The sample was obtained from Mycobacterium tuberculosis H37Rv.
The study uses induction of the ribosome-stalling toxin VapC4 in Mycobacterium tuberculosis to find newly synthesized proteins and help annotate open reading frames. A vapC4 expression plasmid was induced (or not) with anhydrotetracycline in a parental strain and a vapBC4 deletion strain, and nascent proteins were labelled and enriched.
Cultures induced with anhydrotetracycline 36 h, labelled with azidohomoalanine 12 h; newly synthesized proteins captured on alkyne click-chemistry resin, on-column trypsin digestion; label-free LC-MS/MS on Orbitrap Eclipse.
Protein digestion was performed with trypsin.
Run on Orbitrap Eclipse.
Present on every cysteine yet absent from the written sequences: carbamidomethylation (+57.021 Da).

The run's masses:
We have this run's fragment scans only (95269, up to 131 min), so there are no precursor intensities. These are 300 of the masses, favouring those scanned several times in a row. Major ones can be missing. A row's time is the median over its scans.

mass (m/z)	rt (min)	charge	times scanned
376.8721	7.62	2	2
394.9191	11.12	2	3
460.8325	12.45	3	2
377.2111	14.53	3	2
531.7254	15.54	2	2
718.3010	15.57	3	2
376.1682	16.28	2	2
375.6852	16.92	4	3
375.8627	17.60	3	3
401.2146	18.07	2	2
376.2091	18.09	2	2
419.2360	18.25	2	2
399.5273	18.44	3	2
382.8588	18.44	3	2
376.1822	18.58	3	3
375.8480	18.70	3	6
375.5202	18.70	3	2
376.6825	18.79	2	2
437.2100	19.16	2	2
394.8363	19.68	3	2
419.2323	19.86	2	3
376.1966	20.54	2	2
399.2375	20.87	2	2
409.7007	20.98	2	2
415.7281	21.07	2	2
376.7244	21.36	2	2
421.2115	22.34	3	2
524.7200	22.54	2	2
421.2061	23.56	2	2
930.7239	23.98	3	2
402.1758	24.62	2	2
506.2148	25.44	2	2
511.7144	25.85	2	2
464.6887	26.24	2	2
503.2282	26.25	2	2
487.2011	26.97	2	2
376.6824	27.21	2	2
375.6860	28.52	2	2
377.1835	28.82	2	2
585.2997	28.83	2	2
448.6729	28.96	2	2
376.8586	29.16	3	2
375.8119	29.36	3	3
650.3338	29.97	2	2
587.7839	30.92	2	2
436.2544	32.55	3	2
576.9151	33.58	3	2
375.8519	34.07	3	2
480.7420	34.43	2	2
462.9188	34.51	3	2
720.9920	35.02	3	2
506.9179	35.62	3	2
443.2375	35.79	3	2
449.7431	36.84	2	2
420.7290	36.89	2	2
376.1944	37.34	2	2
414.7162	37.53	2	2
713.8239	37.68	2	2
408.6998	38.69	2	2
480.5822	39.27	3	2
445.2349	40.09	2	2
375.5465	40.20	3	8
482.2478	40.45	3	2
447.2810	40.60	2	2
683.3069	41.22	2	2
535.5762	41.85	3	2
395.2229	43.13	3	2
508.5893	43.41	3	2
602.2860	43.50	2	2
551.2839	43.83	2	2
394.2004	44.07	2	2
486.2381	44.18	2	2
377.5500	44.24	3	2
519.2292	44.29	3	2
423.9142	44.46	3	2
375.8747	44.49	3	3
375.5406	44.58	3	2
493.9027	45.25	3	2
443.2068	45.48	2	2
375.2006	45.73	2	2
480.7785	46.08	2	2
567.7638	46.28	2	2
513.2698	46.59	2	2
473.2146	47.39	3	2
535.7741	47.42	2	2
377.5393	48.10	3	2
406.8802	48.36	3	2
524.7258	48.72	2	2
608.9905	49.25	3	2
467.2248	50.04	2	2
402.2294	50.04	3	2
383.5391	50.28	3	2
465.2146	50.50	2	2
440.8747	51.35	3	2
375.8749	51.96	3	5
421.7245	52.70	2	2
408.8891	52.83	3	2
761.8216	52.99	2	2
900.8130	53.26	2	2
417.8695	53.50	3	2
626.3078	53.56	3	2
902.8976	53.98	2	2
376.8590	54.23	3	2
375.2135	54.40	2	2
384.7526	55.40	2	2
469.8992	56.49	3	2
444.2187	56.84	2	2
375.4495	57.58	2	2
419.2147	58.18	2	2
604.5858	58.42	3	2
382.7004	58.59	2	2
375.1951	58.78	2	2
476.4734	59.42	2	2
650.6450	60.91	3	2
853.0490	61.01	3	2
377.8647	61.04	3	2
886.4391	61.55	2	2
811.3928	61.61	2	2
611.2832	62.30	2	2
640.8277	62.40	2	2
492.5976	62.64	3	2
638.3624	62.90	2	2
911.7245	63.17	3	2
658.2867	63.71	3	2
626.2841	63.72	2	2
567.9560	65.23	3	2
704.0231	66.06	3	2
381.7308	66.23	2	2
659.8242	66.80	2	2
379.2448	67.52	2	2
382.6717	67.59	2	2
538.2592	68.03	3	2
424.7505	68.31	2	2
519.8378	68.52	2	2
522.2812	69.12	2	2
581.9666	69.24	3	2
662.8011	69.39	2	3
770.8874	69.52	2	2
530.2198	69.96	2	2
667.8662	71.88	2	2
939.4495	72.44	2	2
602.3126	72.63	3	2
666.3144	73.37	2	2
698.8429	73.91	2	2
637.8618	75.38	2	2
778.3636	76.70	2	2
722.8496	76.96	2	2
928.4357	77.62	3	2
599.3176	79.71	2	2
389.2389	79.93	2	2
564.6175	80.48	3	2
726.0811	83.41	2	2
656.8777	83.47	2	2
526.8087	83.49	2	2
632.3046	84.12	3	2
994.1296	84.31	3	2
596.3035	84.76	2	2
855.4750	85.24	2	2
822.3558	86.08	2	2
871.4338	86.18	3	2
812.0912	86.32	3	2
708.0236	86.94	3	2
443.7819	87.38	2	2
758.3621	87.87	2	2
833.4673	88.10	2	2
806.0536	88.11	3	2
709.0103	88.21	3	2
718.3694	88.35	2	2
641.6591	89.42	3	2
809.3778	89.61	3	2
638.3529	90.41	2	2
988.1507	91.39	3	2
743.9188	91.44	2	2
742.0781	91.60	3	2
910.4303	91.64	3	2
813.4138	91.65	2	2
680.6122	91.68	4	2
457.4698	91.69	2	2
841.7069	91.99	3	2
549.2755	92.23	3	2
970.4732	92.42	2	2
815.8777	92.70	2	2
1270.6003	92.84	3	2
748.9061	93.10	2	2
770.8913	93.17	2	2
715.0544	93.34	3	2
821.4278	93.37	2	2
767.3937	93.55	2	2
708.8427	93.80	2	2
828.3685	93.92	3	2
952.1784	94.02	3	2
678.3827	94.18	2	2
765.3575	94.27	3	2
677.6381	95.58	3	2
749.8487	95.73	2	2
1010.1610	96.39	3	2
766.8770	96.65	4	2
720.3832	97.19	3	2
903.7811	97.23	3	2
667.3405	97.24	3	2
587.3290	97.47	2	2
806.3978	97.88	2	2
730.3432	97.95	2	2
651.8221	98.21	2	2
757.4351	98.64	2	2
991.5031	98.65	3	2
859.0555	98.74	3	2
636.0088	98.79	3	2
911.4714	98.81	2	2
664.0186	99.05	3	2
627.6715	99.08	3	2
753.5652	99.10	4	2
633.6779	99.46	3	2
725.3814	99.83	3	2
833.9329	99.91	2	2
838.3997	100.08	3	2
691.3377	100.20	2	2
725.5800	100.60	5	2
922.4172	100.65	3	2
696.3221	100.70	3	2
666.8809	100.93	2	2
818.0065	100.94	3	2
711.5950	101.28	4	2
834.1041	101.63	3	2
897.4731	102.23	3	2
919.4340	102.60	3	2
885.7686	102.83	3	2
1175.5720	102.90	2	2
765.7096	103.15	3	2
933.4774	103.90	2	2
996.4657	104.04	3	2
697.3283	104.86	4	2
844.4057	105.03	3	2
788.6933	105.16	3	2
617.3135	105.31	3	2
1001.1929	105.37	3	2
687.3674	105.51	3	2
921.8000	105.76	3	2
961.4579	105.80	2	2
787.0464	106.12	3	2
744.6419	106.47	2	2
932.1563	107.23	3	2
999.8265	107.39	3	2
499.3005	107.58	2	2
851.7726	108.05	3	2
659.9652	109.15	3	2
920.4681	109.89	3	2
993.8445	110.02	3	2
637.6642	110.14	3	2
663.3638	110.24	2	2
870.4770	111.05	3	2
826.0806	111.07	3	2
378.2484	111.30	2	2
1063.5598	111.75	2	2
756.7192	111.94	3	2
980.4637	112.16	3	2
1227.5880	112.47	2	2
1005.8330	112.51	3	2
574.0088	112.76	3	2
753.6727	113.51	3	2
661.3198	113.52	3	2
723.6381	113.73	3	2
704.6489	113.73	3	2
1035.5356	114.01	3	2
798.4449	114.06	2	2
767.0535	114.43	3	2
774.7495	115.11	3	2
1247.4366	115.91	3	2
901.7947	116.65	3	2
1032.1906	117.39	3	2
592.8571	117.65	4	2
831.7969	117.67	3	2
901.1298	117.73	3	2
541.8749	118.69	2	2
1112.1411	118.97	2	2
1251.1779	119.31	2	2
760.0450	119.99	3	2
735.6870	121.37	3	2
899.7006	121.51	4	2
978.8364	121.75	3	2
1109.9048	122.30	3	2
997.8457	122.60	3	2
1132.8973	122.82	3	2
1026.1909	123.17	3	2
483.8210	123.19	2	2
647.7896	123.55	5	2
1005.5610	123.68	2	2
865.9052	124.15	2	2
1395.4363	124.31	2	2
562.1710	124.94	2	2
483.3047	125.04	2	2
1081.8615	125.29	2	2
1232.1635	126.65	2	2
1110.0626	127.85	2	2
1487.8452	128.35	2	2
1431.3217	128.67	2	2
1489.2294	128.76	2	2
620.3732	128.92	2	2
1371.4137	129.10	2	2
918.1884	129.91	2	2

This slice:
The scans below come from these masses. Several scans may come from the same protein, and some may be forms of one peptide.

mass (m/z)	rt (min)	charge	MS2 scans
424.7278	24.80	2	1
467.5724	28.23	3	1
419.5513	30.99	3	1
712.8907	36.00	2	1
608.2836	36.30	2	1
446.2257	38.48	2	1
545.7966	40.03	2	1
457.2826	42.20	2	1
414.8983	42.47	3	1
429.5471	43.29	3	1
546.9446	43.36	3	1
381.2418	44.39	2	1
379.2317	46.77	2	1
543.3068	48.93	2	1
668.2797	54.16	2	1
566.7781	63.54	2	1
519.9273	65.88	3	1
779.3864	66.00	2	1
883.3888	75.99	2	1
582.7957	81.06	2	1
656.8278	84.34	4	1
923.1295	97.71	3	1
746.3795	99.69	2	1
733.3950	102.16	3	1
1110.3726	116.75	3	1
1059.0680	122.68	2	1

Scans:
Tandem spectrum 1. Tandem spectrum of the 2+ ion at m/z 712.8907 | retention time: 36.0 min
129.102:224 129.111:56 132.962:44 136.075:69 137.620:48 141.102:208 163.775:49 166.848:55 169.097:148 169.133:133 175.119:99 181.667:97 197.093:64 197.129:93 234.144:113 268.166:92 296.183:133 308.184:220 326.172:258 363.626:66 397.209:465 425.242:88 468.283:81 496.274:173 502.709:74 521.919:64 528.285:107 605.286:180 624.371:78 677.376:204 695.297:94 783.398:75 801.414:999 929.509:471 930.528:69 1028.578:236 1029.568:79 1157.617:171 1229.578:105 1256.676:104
Leading candidate: APVEVKPVGGEQSK [0.99]
Source protein: carbonic anhydrase (Rv3273, P96878)
Fragment assignments: 129.10 -> y1-H2O; 141.10 -> a2; 169.10 -> b2; 169.13 -> PV-CO internal; 197.13 -> PV internal; 234.14 -> y2; 268.17 -> b3; 326.17 -> PVE internal; 397.21 -> b4; 425.24 -> PVEV internal; 468.28 -> a5; 496.27 -> b5; 605.29 -> y6; 624.37 -> b6; 677.38 -> y13++; 783.40 -> y8-H2O; 801.41 -> y8; 929.51 -> y9; 1028.58 -> y10; 1157.62 -> y11; 1256.68 -> y12

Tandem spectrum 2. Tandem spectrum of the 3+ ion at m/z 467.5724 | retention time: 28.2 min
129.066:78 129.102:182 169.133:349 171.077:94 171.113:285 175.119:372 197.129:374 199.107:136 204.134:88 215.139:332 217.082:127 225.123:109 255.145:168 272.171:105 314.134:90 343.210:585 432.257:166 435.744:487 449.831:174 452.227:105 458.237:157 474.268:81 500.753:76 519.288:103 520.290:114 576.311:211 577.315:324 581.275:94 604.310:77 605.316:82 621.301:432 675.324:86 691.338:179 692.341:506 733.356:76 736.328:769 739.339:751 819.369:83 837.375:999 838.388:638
Leading candidate: TDALLKEHSSDGK [0.90]
Source protein: 6-phosphogluconate dehydrogenase, decarboxylating (gnd1, Q79FJ2)
Fragment assignments: 129.10 -> y1-H2O; 204.13 -> y2; 217.08 -> b2; 500.75 -> y9++
Probable second peptide in the scan: PTDYDAPR, charge 2, m/z 467.72; its peaks: 175.12 -> y1; 199.11 -> b2; 272.17 -> y2; 314.13 -> b3; 343.21 -> y3; 458.24 -> y4; 621.30 -> y5; 736.33 -> y6; 837.38 -> y7

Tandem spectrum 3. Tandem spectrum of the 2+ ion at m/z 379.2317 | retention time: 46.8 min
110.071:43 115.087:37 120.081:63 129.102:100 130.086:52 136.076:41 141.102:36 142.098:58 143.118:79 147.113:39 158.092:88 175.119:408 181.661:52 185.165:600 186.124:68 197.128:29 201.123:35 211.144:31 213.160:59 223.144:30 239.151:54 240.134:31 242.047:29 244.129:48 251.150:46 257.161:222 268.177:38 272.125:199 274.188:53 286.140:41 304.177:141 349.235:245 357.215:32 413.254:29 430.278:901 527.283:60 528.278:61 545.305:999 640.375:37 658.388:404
Leading candidate: VLDGVVR [0.99]
Source protein: Phosphoribosylformylglycinamidine synthase subunit PurL (purL, P9WHL7)
Fragment assignments: 158.09 -> y1-NH3; 175.12 -> y1; 185.17 -> a2; 213.16 -> b2; 257.16 -> y2-NH3; 272.13 -> DGV internal; 274.19 -> y2; 286.14 -> LDG internal; 413.25 -> y4-NH3; 430.28 -> y4; 528.28 -> y5-NH3; 545.31 -> y5; 640.38 -> y6-H2O; 658.39 -> y6

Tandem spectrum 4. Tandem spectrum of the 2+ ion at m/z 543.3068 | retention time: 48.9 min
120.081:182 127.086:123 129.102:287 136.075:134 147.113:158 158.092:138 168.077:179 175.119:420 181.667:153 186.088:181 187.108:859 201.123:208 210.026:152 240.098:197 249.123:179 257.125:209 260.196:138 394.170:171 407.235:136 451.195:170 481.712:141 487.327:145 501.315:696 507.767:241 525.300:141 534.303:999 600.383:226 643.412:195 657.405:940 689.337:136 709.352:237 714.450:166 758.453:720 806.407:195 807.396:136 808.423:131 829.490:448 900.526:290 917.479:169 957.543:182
Leading candidate: QGAATGVGGIVR [0.99]
Source protein: Phosphoribosylformylglycinamidine synthase subunit PurL (purL, P9WHL7)
Fragment assignments: 158.09 -> a2; 168.08 -> b2-H2O; 175.12 -> y1; 186.09 -> b2; 240.10 -> b3-NH3; 257.13 -> b3; 501.32 -> y5; 534.30 -> precursor-H2O++; 600.38 -> y6; 657.41 -> y7; 758.45 -> y8; 829.49 -> y9; 900.53 -> y10; 957.54 -> y11

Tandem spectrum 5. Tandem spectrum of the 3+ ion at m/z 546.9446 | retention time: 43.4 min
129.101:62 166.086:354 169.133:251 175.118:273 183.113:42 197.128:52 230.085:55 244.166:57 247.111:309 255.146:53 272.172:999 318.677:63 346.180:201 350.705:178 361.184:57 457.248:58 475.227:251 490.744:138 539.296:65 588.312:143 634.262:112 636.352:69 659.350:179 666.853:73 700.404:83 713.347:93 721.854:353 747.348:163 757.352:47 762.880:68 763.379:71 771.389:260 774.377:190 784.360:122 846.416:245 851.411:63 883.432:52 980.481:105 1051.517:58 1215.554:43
Leading candidate: PVARPDTQDALNADR [0.99]
Source protein: Phosphoribosylformylglycinamidine synthase subunit PurL (purL, P9WHL7)
Fragment assignments: 169.13 -> a2; 175.12 -> y1; 197.13 -> b2; 318.68 -> b6++; 361.18 -> y3; 475.23 -> y4; 490.74 -> b9++; 588.31 -> y5; 636.35 -> b6; 659.35 -> y6; 713.35 -> y13-NH3++; 721.85 -> y13++; 757.35 -> y7-NH3; 762.88 -> y14-NH3++; 763.38 -> y14-NH3++ isotope; 771.39 -> y14++; 774.38 -> y7; 980.48 -> b9; 1051.52 -> b10; 1215.55 -> y11

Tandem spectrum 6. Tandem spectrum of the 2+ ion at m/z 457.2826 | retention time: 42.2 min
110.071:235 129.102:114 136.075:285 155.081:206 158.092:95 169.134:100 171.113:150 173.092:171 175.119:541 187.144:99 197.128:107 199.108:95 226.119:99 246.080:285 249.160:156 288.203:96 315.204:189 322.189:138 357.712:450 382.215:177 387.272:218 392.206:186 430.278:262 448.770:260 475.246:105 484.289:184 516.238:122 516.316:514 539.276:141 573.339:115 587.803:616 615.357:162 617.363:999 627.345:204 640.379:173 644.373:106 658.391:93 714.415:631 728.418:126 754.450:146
Against scan 3, this peptide measures about 156.10 Da heavier. Shared peaks include that scan's y1, y4 and y6.
Leading candidate: RVLDGVVR [0.99]
Source protein: Phosphoribosylformylglycinamidine synthase subunit PurL (purL, P9WHL7)
Fragment assignments: 158.09 -> y1-NH3; 175.12 -> y1; 430.28 -> y4; 448.77 -> precursor-NH3++; 484.29 -> b4; 640.38 -> b6; 658.39 -> y6

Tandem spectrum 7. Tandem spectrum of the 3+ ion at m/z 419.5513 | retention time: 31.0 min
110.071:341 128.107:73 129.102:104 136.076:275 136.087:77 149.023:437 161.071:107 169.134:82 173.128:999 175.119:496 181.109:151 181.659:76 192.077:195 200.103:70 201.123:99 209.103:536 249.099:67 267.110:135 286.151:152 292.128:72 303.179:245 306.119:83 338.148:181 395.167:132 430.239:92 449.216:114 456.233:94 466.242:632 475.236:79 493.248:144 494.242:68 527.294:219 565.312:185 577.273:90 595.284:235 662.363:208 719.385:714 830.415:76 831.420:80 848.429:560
Leading candidate: TVAHEGPVYQR [0.99]
Source protein: Phosphoribosylformylglycinamidine synthase subunit PurL (purL, P9WHL7)
Fragment assignments: 110.07 -> immonium H; 136.08 -> immonium Y; 173.13 -> a2; 175.12 -> y1; 181.11 -> AH-CO internal; 201.12 -> b2; 209.10 -> AH internal; 249.10 -> HE-H2O internal; 267.11 -> HE internal; 286.15 -> y2-NH3; 292.13 -> YQ internal; 303.18 -> y2; 338.15 -> AHE internal; 395.17 -> AHEG internal; 449.22 -> y3-NH3; 466.24 -> y3; 493.25 -> y8++; 565.31 -> y4; 577.27 -> b6-H2O; 595.28 -> b6; 662.36 -> y5; 719.39 -> y6; 830.42 -> y7-H2O; 831.42 -> y7-H2O isotope; 848.43 -> y7

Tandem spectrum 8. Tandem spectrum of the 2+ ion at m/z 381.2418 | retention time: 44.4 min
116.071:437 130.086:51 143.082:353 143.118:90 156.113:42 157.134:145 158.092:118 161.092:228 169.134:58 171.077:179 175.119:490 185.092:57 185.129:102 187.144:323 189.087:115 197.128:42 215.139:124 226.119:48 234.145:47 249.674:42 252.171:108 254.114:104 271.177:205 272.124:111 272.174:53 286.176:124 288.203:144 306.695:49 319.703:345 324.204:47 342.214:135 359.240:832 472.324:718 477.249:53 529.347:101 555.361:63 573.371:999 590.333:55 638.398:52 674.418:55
Leading candidate: LTTVLSK [0.90]
Source protein: carbonic anhydrase (Rv3273, P96878)
Fragment assignments: 130.09 -> y1-NH3; 187.14 -> a2; 197.13 -> b2-H2O; 215.14 -> b2; 234.15 -> y2
Probable second peptide in the scan: STTLALR, charge 2, m/z 381.23; its peaks: 175.12 -> y1; 189.09 -> b2; 288.20 -> y2; 359.24 -> y3; 472.32 -> y4; 573.37 -> y5; 674.42 -> y6

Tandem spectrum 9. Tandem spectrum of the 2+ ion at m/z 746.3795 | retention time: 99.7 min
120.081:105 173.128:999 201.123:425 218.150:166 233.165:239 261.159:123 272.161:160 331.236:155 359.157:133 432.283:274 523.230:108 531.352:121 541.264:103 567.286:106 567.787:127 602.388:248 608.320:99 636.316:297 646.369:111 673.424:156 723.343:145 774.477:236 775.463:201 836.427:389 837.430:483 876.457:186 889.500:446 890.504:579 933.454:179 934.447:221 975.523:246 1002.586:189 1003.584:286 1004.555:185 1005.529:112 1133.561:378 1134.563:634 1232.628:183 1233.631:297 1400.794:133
Leading candidate: QGATLSAGCLSDLAK [0.35]; alternatively something unlisted [0.65]
Source protein: Uncharacterized protein (ERS007703_03624, A0A0U0S102), if the peptide is right
Fragment assignments: 201.12 -> y2-NH3; 218.15 -> y2; 331.24 -> y3; 541.26 -> b6-NH3; 567.79 -> y11++; 646.37 -> y6; 934.45 -> y9; 1134.56 -> y11

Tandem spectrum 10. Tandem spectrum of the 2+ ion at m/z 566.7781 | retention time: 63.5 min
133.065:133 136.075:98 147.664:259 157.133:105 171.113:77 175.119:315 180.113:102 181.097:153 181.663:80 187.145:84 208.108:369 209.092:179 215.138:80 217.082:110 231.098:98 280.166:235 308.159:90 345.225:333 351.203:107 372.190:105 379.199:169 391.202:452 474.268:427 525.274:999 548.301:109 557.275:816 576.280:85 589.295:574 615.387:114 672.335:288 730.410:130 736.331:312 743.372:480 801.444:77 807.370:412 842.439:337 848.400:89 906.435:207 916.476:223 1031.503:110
Leading candidate: TDDADLDLVR [0.90]
Source protein: Uncharacterized protein Rv0034 (Rv0034, P9WM93)
Fragment assignments: 175.12 -> y1; 217.08 -> b2; 615.39 -> y5; 730.41 -> y6; 801.44 -> y7; 916.48 -> y8; 1031.50 -> y9

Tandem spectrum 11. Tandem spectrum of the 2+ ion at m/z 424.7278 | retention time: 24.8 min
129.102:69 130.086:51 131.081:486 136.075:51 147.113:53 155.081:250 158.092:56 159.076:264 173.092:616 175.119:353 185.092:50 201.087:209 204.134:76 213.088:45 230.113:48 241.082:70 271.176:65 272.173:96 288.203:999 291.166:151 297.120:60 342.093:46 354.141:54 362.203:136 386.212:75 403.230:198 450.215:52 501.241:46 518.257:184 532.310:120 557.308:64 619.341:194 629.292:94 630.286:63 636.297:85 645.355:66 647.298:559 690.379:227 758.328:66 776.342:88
Leading candidate: SAASGLASGK [0.99]
Source protein: 6-phosphogluconate dehydrogenase, decarboxylating (gnd1, Q79FJ2)
Fragment assignments: 129.10 -> y1-H2O; 130.09 -> y1-NH3; 131.08 -> a2; 147.11 -> y1; 159.08 -> b2; 204.13 -> y2; 230.11 -> b3; 291.17 -> y3; 362.20 -> y4; 532.31 -> y6; 619.34 -> y7; 690.38 -> y8
Probable second peptide in the scan: AEEDDLR, charge 2, m/z 424.19; its peaks: 175.12 -> y1; 201.09 -> b2; 288.20 -> y2; 403.23 -> y3; 518.26 -> y4; 647.30 -> y5; 776.34 -> y6

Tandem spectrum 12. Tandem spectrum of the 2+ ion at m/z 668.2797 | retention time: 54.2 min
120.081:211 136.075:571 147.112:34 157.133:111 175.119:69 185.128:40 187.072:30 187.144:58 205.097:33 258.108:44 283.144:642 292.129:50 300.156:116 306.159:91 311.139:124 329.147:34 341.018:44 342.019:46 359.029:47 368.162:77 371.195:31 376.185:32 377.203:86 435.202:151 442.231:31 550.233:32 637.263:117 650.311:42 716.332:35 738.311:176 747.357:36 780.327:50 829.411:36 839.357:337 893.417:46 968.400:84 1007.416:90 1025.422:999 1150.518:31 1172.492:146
Leading candidate: YFGETTSDEMR [0.99]
Source protein: Phosphoribosylformylglycinamidine synthase subunit PurL (purL, P9WHL7)
Fragment assignments: 120.08 -> immonium F; 136.08 -> immonium Y; 175.12 -> y1; 187.07 -> GE internal; 205.10 -> FG internal; 283.14 -> a2; 306.16 -> y2; 311.14 -> b2; 368.16 -> b3; 435.20 -> y3; 550.23 -> y4; 637.26 -> y5; 738.31 -> y6; 839.36 -> y7; 968.40 -> y8; 1007.42 -> y9-H2O; 1025.42 -> y9; 1172.49 -> y10

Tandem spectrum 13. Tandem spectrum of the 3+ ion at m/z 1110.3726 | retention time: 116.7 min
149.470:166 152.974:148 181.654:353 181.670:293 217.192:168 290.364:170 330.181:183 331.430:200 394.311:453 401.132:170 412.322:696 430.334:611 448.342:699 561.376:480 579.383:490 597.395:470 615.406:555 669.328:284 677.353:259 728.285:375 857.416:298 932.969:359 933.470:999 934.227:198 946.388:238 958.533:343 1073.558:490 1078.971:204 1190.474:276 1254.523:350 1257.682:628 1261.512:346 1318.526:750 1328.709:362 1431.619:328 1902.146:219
Leading candidate: unassigned
Part of the spectrum fits: FVTLTDILGAEDAFGDM(+15.99)DFK, charge 2, m/z 1111.02; its peaks: 677.35 -> b6; 1190.47 -> y10; 1261.51 -> y11; 1318.53 -> y12; 1431.62 -> y13

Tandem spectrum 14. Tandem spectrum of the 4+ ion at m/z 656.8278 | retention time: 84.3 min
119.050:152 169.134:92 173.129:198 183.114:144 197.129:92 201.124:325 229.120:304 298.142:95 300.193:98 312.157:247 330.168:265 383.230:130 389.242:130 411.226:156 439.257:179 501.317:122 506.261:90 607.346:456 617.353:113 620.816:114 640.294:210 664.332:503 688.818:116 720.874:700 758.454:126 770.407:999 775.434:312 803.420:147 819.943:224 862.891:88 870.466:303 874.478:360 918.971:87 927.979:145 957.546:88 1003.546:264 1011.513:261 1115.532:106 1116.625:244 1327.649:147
Relative to scan 4, the neutral mass is about 1538.68 Da heavier. The peaks in common include scan 4's y5, y8 and y11.
Leading candidate: VESHNHPSYVEPYQGAATGVGGIVR [0.90]
Source protein: Phosphoribosylformylglycinamidine synthase subunit PurL (purL, P9WHL7)
Fragment assignments: 201.12 -> a2; 229.12 -> b2; 298.14 -> b3-H2O; 501.32 -> y5; 640.29 -> b11++; 688.82 -> b12++; 758.45 -> y8; 862.89 -> b15++; 957.55 -> y11
Probable second peptide in the scan: LDTVVISTQHAADIDLEK, charge 3, m/z 656.68; its peaks: 330.17 -> b3; 389.24 -> y3; 617.35 -> y5; 803.42 -> y7; 1011.51 -> y9; 1327.65 -> y12

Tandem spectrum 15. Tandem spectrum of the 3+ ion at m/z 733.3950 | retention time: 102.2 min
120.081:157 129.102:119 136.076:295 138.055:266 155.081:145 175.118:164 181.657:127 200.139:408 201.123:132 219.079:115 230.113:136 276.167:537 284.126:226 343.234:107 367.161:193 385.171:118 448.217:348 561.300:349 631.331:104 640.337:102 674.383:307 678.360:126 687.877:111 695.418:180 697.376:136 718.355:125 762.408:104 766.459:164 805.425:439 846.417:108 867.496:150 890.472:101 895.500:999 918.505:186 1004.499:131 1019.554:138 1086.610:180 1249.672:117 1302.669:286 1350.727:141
Leading candidate: RIPTGLGAEPGETLMLLGDTR at M+1 [0.99]
Source protein: Phosphoribosylformylglycinamidine synthase subunit PurL (purL, P9WHL7)
Fragment assignments: 155.08 -> PG internal; 175.12 -> y1; 276.17 -> y2; 284.13 -> EPG internal; 385.17 -> PGET internal; 448.22 -> y4; 561.30 -> y5; 631.33 -> b13-H2O++; 640.34 -> b13++; 674.38 -> y6; 687.88 -> b14-H2O++; 695.42 -> b7; 766.46 -> b8; 805.43 -> y7; 895.50 -> b9; 918.51 -> y8; 1019.55 -> y9; 1302.67 -> y12

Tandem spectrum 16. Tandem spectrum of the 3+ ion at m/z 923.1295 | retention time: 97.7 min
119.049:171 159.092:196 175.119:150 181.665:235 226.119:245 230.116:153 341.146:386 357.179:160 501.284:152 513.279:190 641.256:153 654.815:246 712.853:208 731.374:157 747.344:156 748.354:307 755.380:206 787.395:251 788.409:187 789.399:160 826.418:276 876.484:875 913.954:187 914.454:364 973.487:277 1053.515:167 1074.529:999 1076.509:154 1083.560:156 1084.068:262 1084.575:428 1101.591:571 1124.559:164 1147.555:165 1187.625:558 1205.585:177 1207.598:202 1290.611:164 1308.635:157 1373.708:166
Leading candidate: TSVLDTVEHAATTPDQPQPYGELGLK [0.60]; alternatively something unlisted [0.40]
Source protein: Phosphoribosylformylglycinamidine synthase subunit PurL (purL, P9WHL7), if the peptide is right
Fragment assignments: 341.15 -> PDQ internal; 654.82 -> b13-H2O++; 712.85 -> y13-NH3++; 876.48 -> y8; 1053.52 -> b10; 1076.51 -> b20++; 1084.58 -> y10-NH3; 1101.59 -> y10; 1124.56 -> b11; 1207.60 -> b12-H2O; 1308.64 -> b13-H2O

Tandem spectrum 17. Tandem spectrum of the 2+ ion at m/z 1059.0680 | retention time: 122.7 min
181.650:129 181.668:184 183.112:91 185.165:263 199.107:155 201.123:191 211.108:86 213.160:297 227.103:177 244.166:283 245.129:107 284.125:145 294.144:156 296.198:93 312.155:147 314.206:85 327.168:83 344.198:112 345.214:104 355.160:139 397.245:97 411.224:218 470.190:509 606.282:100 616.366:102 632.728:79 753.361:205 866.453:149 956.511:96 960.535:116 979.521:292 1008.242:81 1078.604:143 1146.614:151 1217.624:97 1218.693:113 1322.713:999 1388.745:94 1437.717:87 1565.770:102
Leading candidate: IVLPEGADPFVLLFSESAGR [0.90]
Source protein: Phosphoribosylformylglycinamidine synthase subunit PurL (purL, P9WHL7)
Fragment assignments: 185.17 -> a2; 213.16 -> b2; 284.13 -> PEG internal; 344.20 -> PFV internal; 355.16 -> PEGA internal; 470.19 -> PEGAD internal; 606.28 -> y6; 753.36 -> y7; 866.45 -> y8; 979.52 -> y9; 1078.60 -> y10; 1322.71 -> y12; 1437.72 -> y13; 1565.77 -> y15

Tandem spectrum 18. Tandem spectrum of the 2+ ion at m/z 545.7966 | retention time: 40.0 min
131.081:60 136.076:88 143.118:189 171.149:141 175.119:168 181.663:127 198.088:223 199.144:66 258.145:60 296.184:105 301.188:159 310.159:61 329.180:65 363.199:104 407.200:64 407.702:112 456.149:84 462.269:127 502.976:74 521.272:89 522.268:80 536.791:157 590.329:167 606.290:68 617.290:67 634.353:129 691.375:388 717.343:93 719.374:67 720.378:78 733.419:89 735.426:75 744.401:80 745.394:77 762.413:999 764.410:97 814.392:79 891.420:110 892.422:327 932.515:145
Leading candidate: ASGIATQVTSR [0.99]
Source protein: CRISPR-associated endoribonuclease Cas6 (cas6, P9WPJ1)
Fragment assignments: 131.08 -> a2; 175.12 -> y1; 198.09 -> b3-H2O; 258.15 -> SGI internal; 301.19 -> a4; 329.18 -> b4; 363.20 -> y3; 462.27 -> y4; 536.79 -> precursor-H2O++; 590.33 -> y5; 691.38 -> y6; 744.40 -> y7-H2O; 745.39 -> y7-NH3; 762.41 -> y7; 932.52 -> y9

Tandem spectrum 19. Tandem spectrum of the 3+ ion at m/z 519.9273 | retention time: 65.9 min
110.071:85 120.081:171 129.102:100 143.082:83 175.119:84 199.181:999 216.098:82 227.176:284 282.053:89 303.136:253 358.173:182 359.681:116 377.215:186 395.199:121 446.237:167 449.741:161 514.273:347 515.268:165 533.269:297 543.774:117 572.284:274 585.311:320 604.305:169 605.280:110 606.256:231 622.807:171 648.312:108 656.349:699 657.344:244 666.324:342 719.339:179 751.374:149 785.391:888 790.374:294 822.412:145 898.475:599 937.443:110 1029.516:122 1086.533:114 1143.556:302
Leading candidate: QEDLHLAFASGAGNK [0.90]
Source protein: Phosphoribosylformylglycinamidine synthase subunit PurL (purL, P9WHL7)
Fragment assignments: 110.07 -> immonium H; 120.08 -> immonium F; 129.10 -> y1-H2O; 216.10 -> ASG internal; 303.14 -> b5-H2O++; 359.68 -> b6-H2O++; 395.20 -> b7-H2O++; 446.24 -> y5; 533.27 -> y6; 604.31 -> y7; 606.26 -> b5-NH3; 719.34 -> b6-NH3; 751.37 -> y8; 790.37 -> b7-NH3; 822.41 -> y9; 937.44 -> b8-NH3
Probable second peptide in the scan: ILSTGGMLEAAHTTR, charge 3, m/z 519.94; its peaks: 175.12 -> y1; 227.18 -> b2; 377.22 -> y3; 514.27 -> y4; 585.31 -> y5; 656.35 -> y6; 785.39 -> y7; 898.48 -> y8; 1029.52 -> y9; 1086.53 -> y10; 1143.56 -> y11

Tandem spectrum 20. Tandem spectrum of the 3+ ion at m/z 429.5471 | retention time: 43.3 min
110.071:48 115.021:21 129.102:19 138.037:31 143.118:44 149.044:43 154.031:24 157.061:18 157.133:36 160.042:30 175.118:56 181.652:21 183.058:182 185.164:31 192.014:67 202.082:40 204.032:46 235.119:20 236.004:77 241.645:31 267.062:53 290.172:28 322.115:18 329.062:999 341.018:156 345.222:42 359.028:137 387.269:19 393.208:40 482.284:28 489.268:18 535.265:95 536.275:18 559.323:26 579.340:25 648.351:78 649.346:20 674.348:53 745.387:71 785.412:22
Leading candidate: SNVSNHLSCLR [0.90]
Source protein: HTH-type transcriptional regulator CmtR (cmtR, P9WMI9)
Fragment assignments: 110.07 -> immonium H; 175.12 -> y1; 202.08 -> b2; 393.21 -> y6++; 535.27 -> y4; 648.35 -> y5; 785.41 -> y6

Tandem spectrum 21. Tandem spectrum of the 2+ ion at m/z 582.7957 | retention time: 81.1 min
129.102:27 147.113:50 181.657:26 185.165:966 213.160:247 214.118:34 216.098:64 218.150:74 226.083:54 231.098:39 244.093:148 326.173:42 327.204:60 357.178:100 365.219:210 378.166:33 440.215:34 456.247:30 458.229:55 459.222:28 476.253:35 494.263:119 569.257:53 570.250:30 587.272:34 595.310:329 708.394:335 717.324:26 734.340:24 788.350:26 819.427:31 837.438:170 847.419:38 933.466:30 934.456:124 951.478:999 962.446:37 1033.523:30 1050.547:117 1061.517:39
Leading candidate: NVDAFLAVCR [0.60]; alternatively something unlisted [0.40]
Source protein: Phosphoribosylformylglycinamidine synthase subunit PurL (purL, P9WHL7), if the peptide is right
Fragment assignments: 214.12 -> b2; 819.43 -> y7-NH3; 933.47 -> y8-H2O; 934.46 -> y8-NH3; 951.48 -> y8; 1033.52 -> y9-NH3; 1050.55 -> y9

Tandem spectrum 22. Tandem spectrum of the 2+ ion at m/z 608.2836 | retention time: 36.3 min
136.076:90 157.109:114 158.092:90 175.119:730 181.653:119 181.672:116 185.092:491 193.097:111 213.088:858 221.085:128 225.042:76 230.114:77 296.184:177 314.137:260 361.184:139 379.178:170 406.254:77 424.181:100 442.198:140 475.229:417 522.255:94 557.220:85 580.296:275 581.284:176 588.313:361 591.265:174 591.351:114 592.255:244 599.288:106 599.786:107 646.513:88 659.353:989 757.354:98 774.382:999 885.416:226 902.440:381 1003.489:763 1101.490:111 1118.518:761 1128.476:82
Compared with scan 5, the neutral mass is about 423.26 Da lighter. Shared peaks include scan 5's y1, y3, y4, y5, y6 and y7. Moved by the same mass: scan 5's b6 to 213.09 (b2 here), b9 to 557.22 (b5 here).
Leading candidate: PDTQDALNADR [0.99]
Source protein: Phosphoribosylformylglycinamidine synthase subunit PurL (purL, P9WHL7)
Fragment assignments: 157.11 -> y1-H2O; 158.09 -> y1-NH3; 175.12 -> y1; 185.09 -> a2; 213.09 -> b2; 230.11 -> TQ internal; 314.14 -> b3; 361.18 -> y3; 379.18 -> y7-NH3++; 424.18 -> b4-H2O; 442.20 -> b4; 475.23 -> y4; 557.22 -> b5; 588.31 -> y5; 599.29 -> precursor-H2O++; 599.79 -> precursor-H2O++ isotope; 659.35 -> y6; 757.35 -> y7-NH3; 774.38 -> y7; 885.42 -> y8-NH3; 902.44 -> y8; 1003.49 -> y9; 1101.49 -> y10-NH3; 1118.52 -> y10

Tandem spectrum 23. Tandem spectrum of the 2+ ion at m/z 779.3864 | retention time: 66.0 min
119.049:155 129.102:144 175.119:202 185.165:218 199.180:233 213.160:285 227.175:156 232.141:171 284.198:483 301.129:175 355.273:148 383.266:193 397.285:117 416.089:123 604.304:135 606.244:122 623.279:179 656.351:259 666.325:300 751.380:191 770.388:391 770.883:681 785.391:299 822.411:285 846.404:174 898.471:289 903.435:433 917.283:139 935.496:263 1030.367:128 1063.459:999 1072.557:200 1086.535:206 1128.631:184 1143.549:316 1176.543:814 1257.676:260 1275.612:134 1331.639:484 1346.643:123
Same neutral mass as scan 19, in a different charge state and at about the same time. Recurring here: that scan's y7, y8 and y9.
Leading candidate: QEDLHLAFASGAGNK [0.90]
Source protein: Phosphoribosylformylglycinamidine synthase subunit PurL (purL, P9WHL7)
Fragment assignments: 129.10 -> y1-H2O; 604.30 -> y7; 623.28 -> b5; 751.38 -> y8; 770.39 -> precursor-H2O++; 770.88 -> precursor-NH3++; 822.41 -> y9; 935.50 -> y10; 1072.56 -> y11
Probable second peptide in the scan: VLAVICGSAVNQDGR, charge 2, m/z 779.90; its peaks: 175.12 -> y1; 213.16 -> b2; 232.14 -> y2; 284.20 -> b3; 383.27 -> b4; 846.40 -> y8; 903.44 -> y9; 1063.46 -> y10; 1176.54 -> y11; 1275.61 -> y12; 1346.64 -> y13

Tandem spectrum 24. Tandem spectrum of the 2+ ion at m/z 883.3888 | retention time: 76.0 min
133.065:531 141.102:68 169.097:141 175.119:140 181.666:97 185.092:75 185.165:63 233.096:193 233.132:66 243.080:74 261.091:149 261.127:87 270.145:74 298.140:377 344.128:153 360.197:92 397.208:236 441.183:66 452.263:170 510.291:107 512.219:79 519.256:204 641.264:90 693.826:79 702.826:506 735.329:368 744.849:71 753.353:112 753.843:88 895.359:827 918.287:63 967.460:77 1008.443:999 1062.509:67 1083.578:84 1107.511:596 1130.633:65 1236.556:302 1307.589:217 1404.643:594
Leading candidate: EMTPAEVLCSESQER [0.99]
Source protein: Phosphoribosylformylglycinamidine synthase subunit PurL (purL, P9WHL7)
Fragment assignments: 141.10 -> PA-CO internal; 169.10 -> PA internal; 175.12 -> y1; 233.10 -> a2; 243.08 -> b2-H2O; 261.09 -> b2; 270.15 -> TPA internal; 298.14 -> PAE internal; 344.13 -> b3-H2O; 397.21 -> PAEV internal; 441.18 -> b4-H2O; 510.29 -> PAEVL internal; 512.22 -> b5-H2O; 519.26 -> y4; 641.26 -> b6-H2O; 693.83 -> y12-H2O++; 702.83 -> y12++; 735.33 -> y6; 753.35 -> y13++; 895.36 -> y7; 1008.44 -> y8; 1107.51 -> y9; 1236.56 -> y10; 1307.59 -> y11; 1404.64 -> y12

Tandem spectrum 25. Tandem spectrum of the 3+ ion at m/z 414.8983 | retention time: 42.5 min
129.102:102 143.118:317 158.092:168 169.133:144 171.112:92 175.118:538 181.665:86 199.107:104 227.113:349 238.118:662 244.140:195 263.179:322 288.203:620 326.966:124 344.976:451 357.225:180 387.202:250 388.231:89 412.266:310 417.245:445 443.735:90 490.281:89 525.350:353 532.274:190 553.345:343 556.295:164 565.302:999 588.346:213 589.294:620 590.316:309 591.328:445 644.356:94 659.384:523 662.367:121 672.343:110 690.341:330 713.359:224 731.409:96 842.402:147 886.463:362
Leading candidate: LSRPVTGDELR [0.99]
Source protein: Phosphoribosylformylglycinamidine synthase subunit PurL (purL, P9WHL7)
Fragment assignments: 158.09 -> y1-NH3; 175.12 -> y1; 244.14 -> SR internal; 288.20 -> y2; 357.23 -> b3; 417.25 -> y3; 443.74 -> y8++; 525.35 -> a5; 532.27 -> y4; 553.35 -> b5; 556.30 -> y10-H2O++; 565.30 -> y10++; 589.29 -> y5; 690.34 -> y6; 886.46 -> y8

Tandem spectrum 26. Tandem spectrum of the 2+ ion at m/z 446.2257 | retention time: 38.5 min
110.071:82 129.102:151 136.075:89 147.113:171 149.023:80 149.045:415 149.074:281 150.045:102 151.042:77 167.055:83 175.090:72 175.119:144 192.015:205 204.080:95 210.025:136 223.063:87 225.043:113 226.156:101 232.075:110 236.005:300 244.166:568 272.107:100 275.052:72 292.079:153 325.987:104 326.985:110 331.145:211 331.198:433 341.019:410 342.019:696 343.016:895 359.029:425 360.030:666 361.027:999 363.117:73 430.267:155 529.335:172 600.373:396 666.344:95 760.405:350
Leading candidate: MCAVVSPK [0.99]
Source protein: Phosphoribosylformylglycinamidine synthase subunit PurL (purL, P9WHL7)
Fragment assignments: 129.10 -> y1-H2O; 147.11 -> y1; 226.16 -> y2-H2O; 244.17 -> y2; 292.08 -> b2; 331.15 -> CAV internal; 331.20 -> y3; 363.12 -> b3; 430.27 -> y4; 529.34 -> y5; 600.37 -> y6; 760.41 -> y7

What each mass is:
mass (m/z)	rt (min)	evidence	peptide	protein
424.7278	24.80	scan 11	SAASGLASGK	gnd1
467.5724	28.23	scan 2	TDALLKEHSSDGK	gnd1
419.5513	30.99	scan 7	TVAHEGPVYQR	purL
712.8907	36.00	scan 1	APVEVKPVGGEQSK	carbonic anhydrase (P96878)
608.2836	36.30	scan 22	PDTQDALNADR	purL
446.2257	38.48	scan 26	MCAVVSPK	purL
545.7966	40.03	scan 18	ASGIATQVTSR	cas6
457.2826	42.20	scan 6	RVLDGVVR	purL
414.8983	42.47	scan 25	LSRPVTGDELR	purL
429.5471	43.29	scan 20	SNVSNHLSCLR	cmtR
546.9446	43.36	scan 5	PVARPDTQDALNADR	purL
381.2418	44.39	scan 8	LTTVLSK	carbonic anhydrase (P96878)
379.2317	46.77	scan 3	VLDGVVR	purL
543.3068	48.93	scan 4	QGAATGVGGIVR	purL
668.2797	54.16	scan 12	YFGETTSDEMR	purL
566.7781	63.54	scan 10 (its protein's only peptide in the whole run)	TDDADLDLVR	Rv0034 (rests on one peptide)
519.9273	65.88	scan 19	QEDLHLAFASGAGNK	purL
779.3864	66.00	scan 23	QEDLHLAFASGAGNK	purL
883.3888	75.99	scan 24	EMTPAEVLCSESQER	purL
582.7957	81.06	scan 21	NVDAFLAVCR (uncertain)	purL, if the peptide is right
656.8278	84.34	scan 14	VESHNHPSYVEPYQGAATGVGGIVR	purL
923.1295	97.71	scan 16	TSVLDTVEHAATTPDQPQPYGELGLK (uncertain)	purL, if the peptide is right
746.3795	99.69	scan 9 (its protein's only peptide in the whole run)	QGATLSAGCLSDLAK (only a guess)	Uncharacterized protein (A0A0U0S102), if the peptide is right (rests on one peptide)
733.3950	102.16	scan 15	RIPTGLGAEPGETLMLLGDTR at M+1	purL
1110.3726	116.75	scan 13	unassigned	-
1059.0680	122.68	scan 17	IVLPEGADPFVLLFSESAGR	purL

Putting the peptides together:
- Scans 1 and 8: 2 peptides of carbonic anhydrase (Rv3273, P96878). These scans cover residues 429-442 and 460-466 of its 764 residues.
- Scans 2 and 11: 2 peptides of 6-phosphogluconate dehydrogenase, decarboxylating (gnd1, Q79FJ2). These scans cover residues 46-58 and 307-316 of its 485 residues.
- Scans 3, 4, 5, 6, 7, 12, 14, 15, 17, 19, 22, 23, 24, 25 and 26: 14 peptides of Phosphoribosylformylglycinamidine synthase subunit PurL (purL, P9WHL7). These scans cover residues 78-88, 114-138, 166-173, 213-227, 326-348, 392-417, 421-431, 592-612 and 684-703 of its 766 residues. Scans 16 and 21 may belong here too.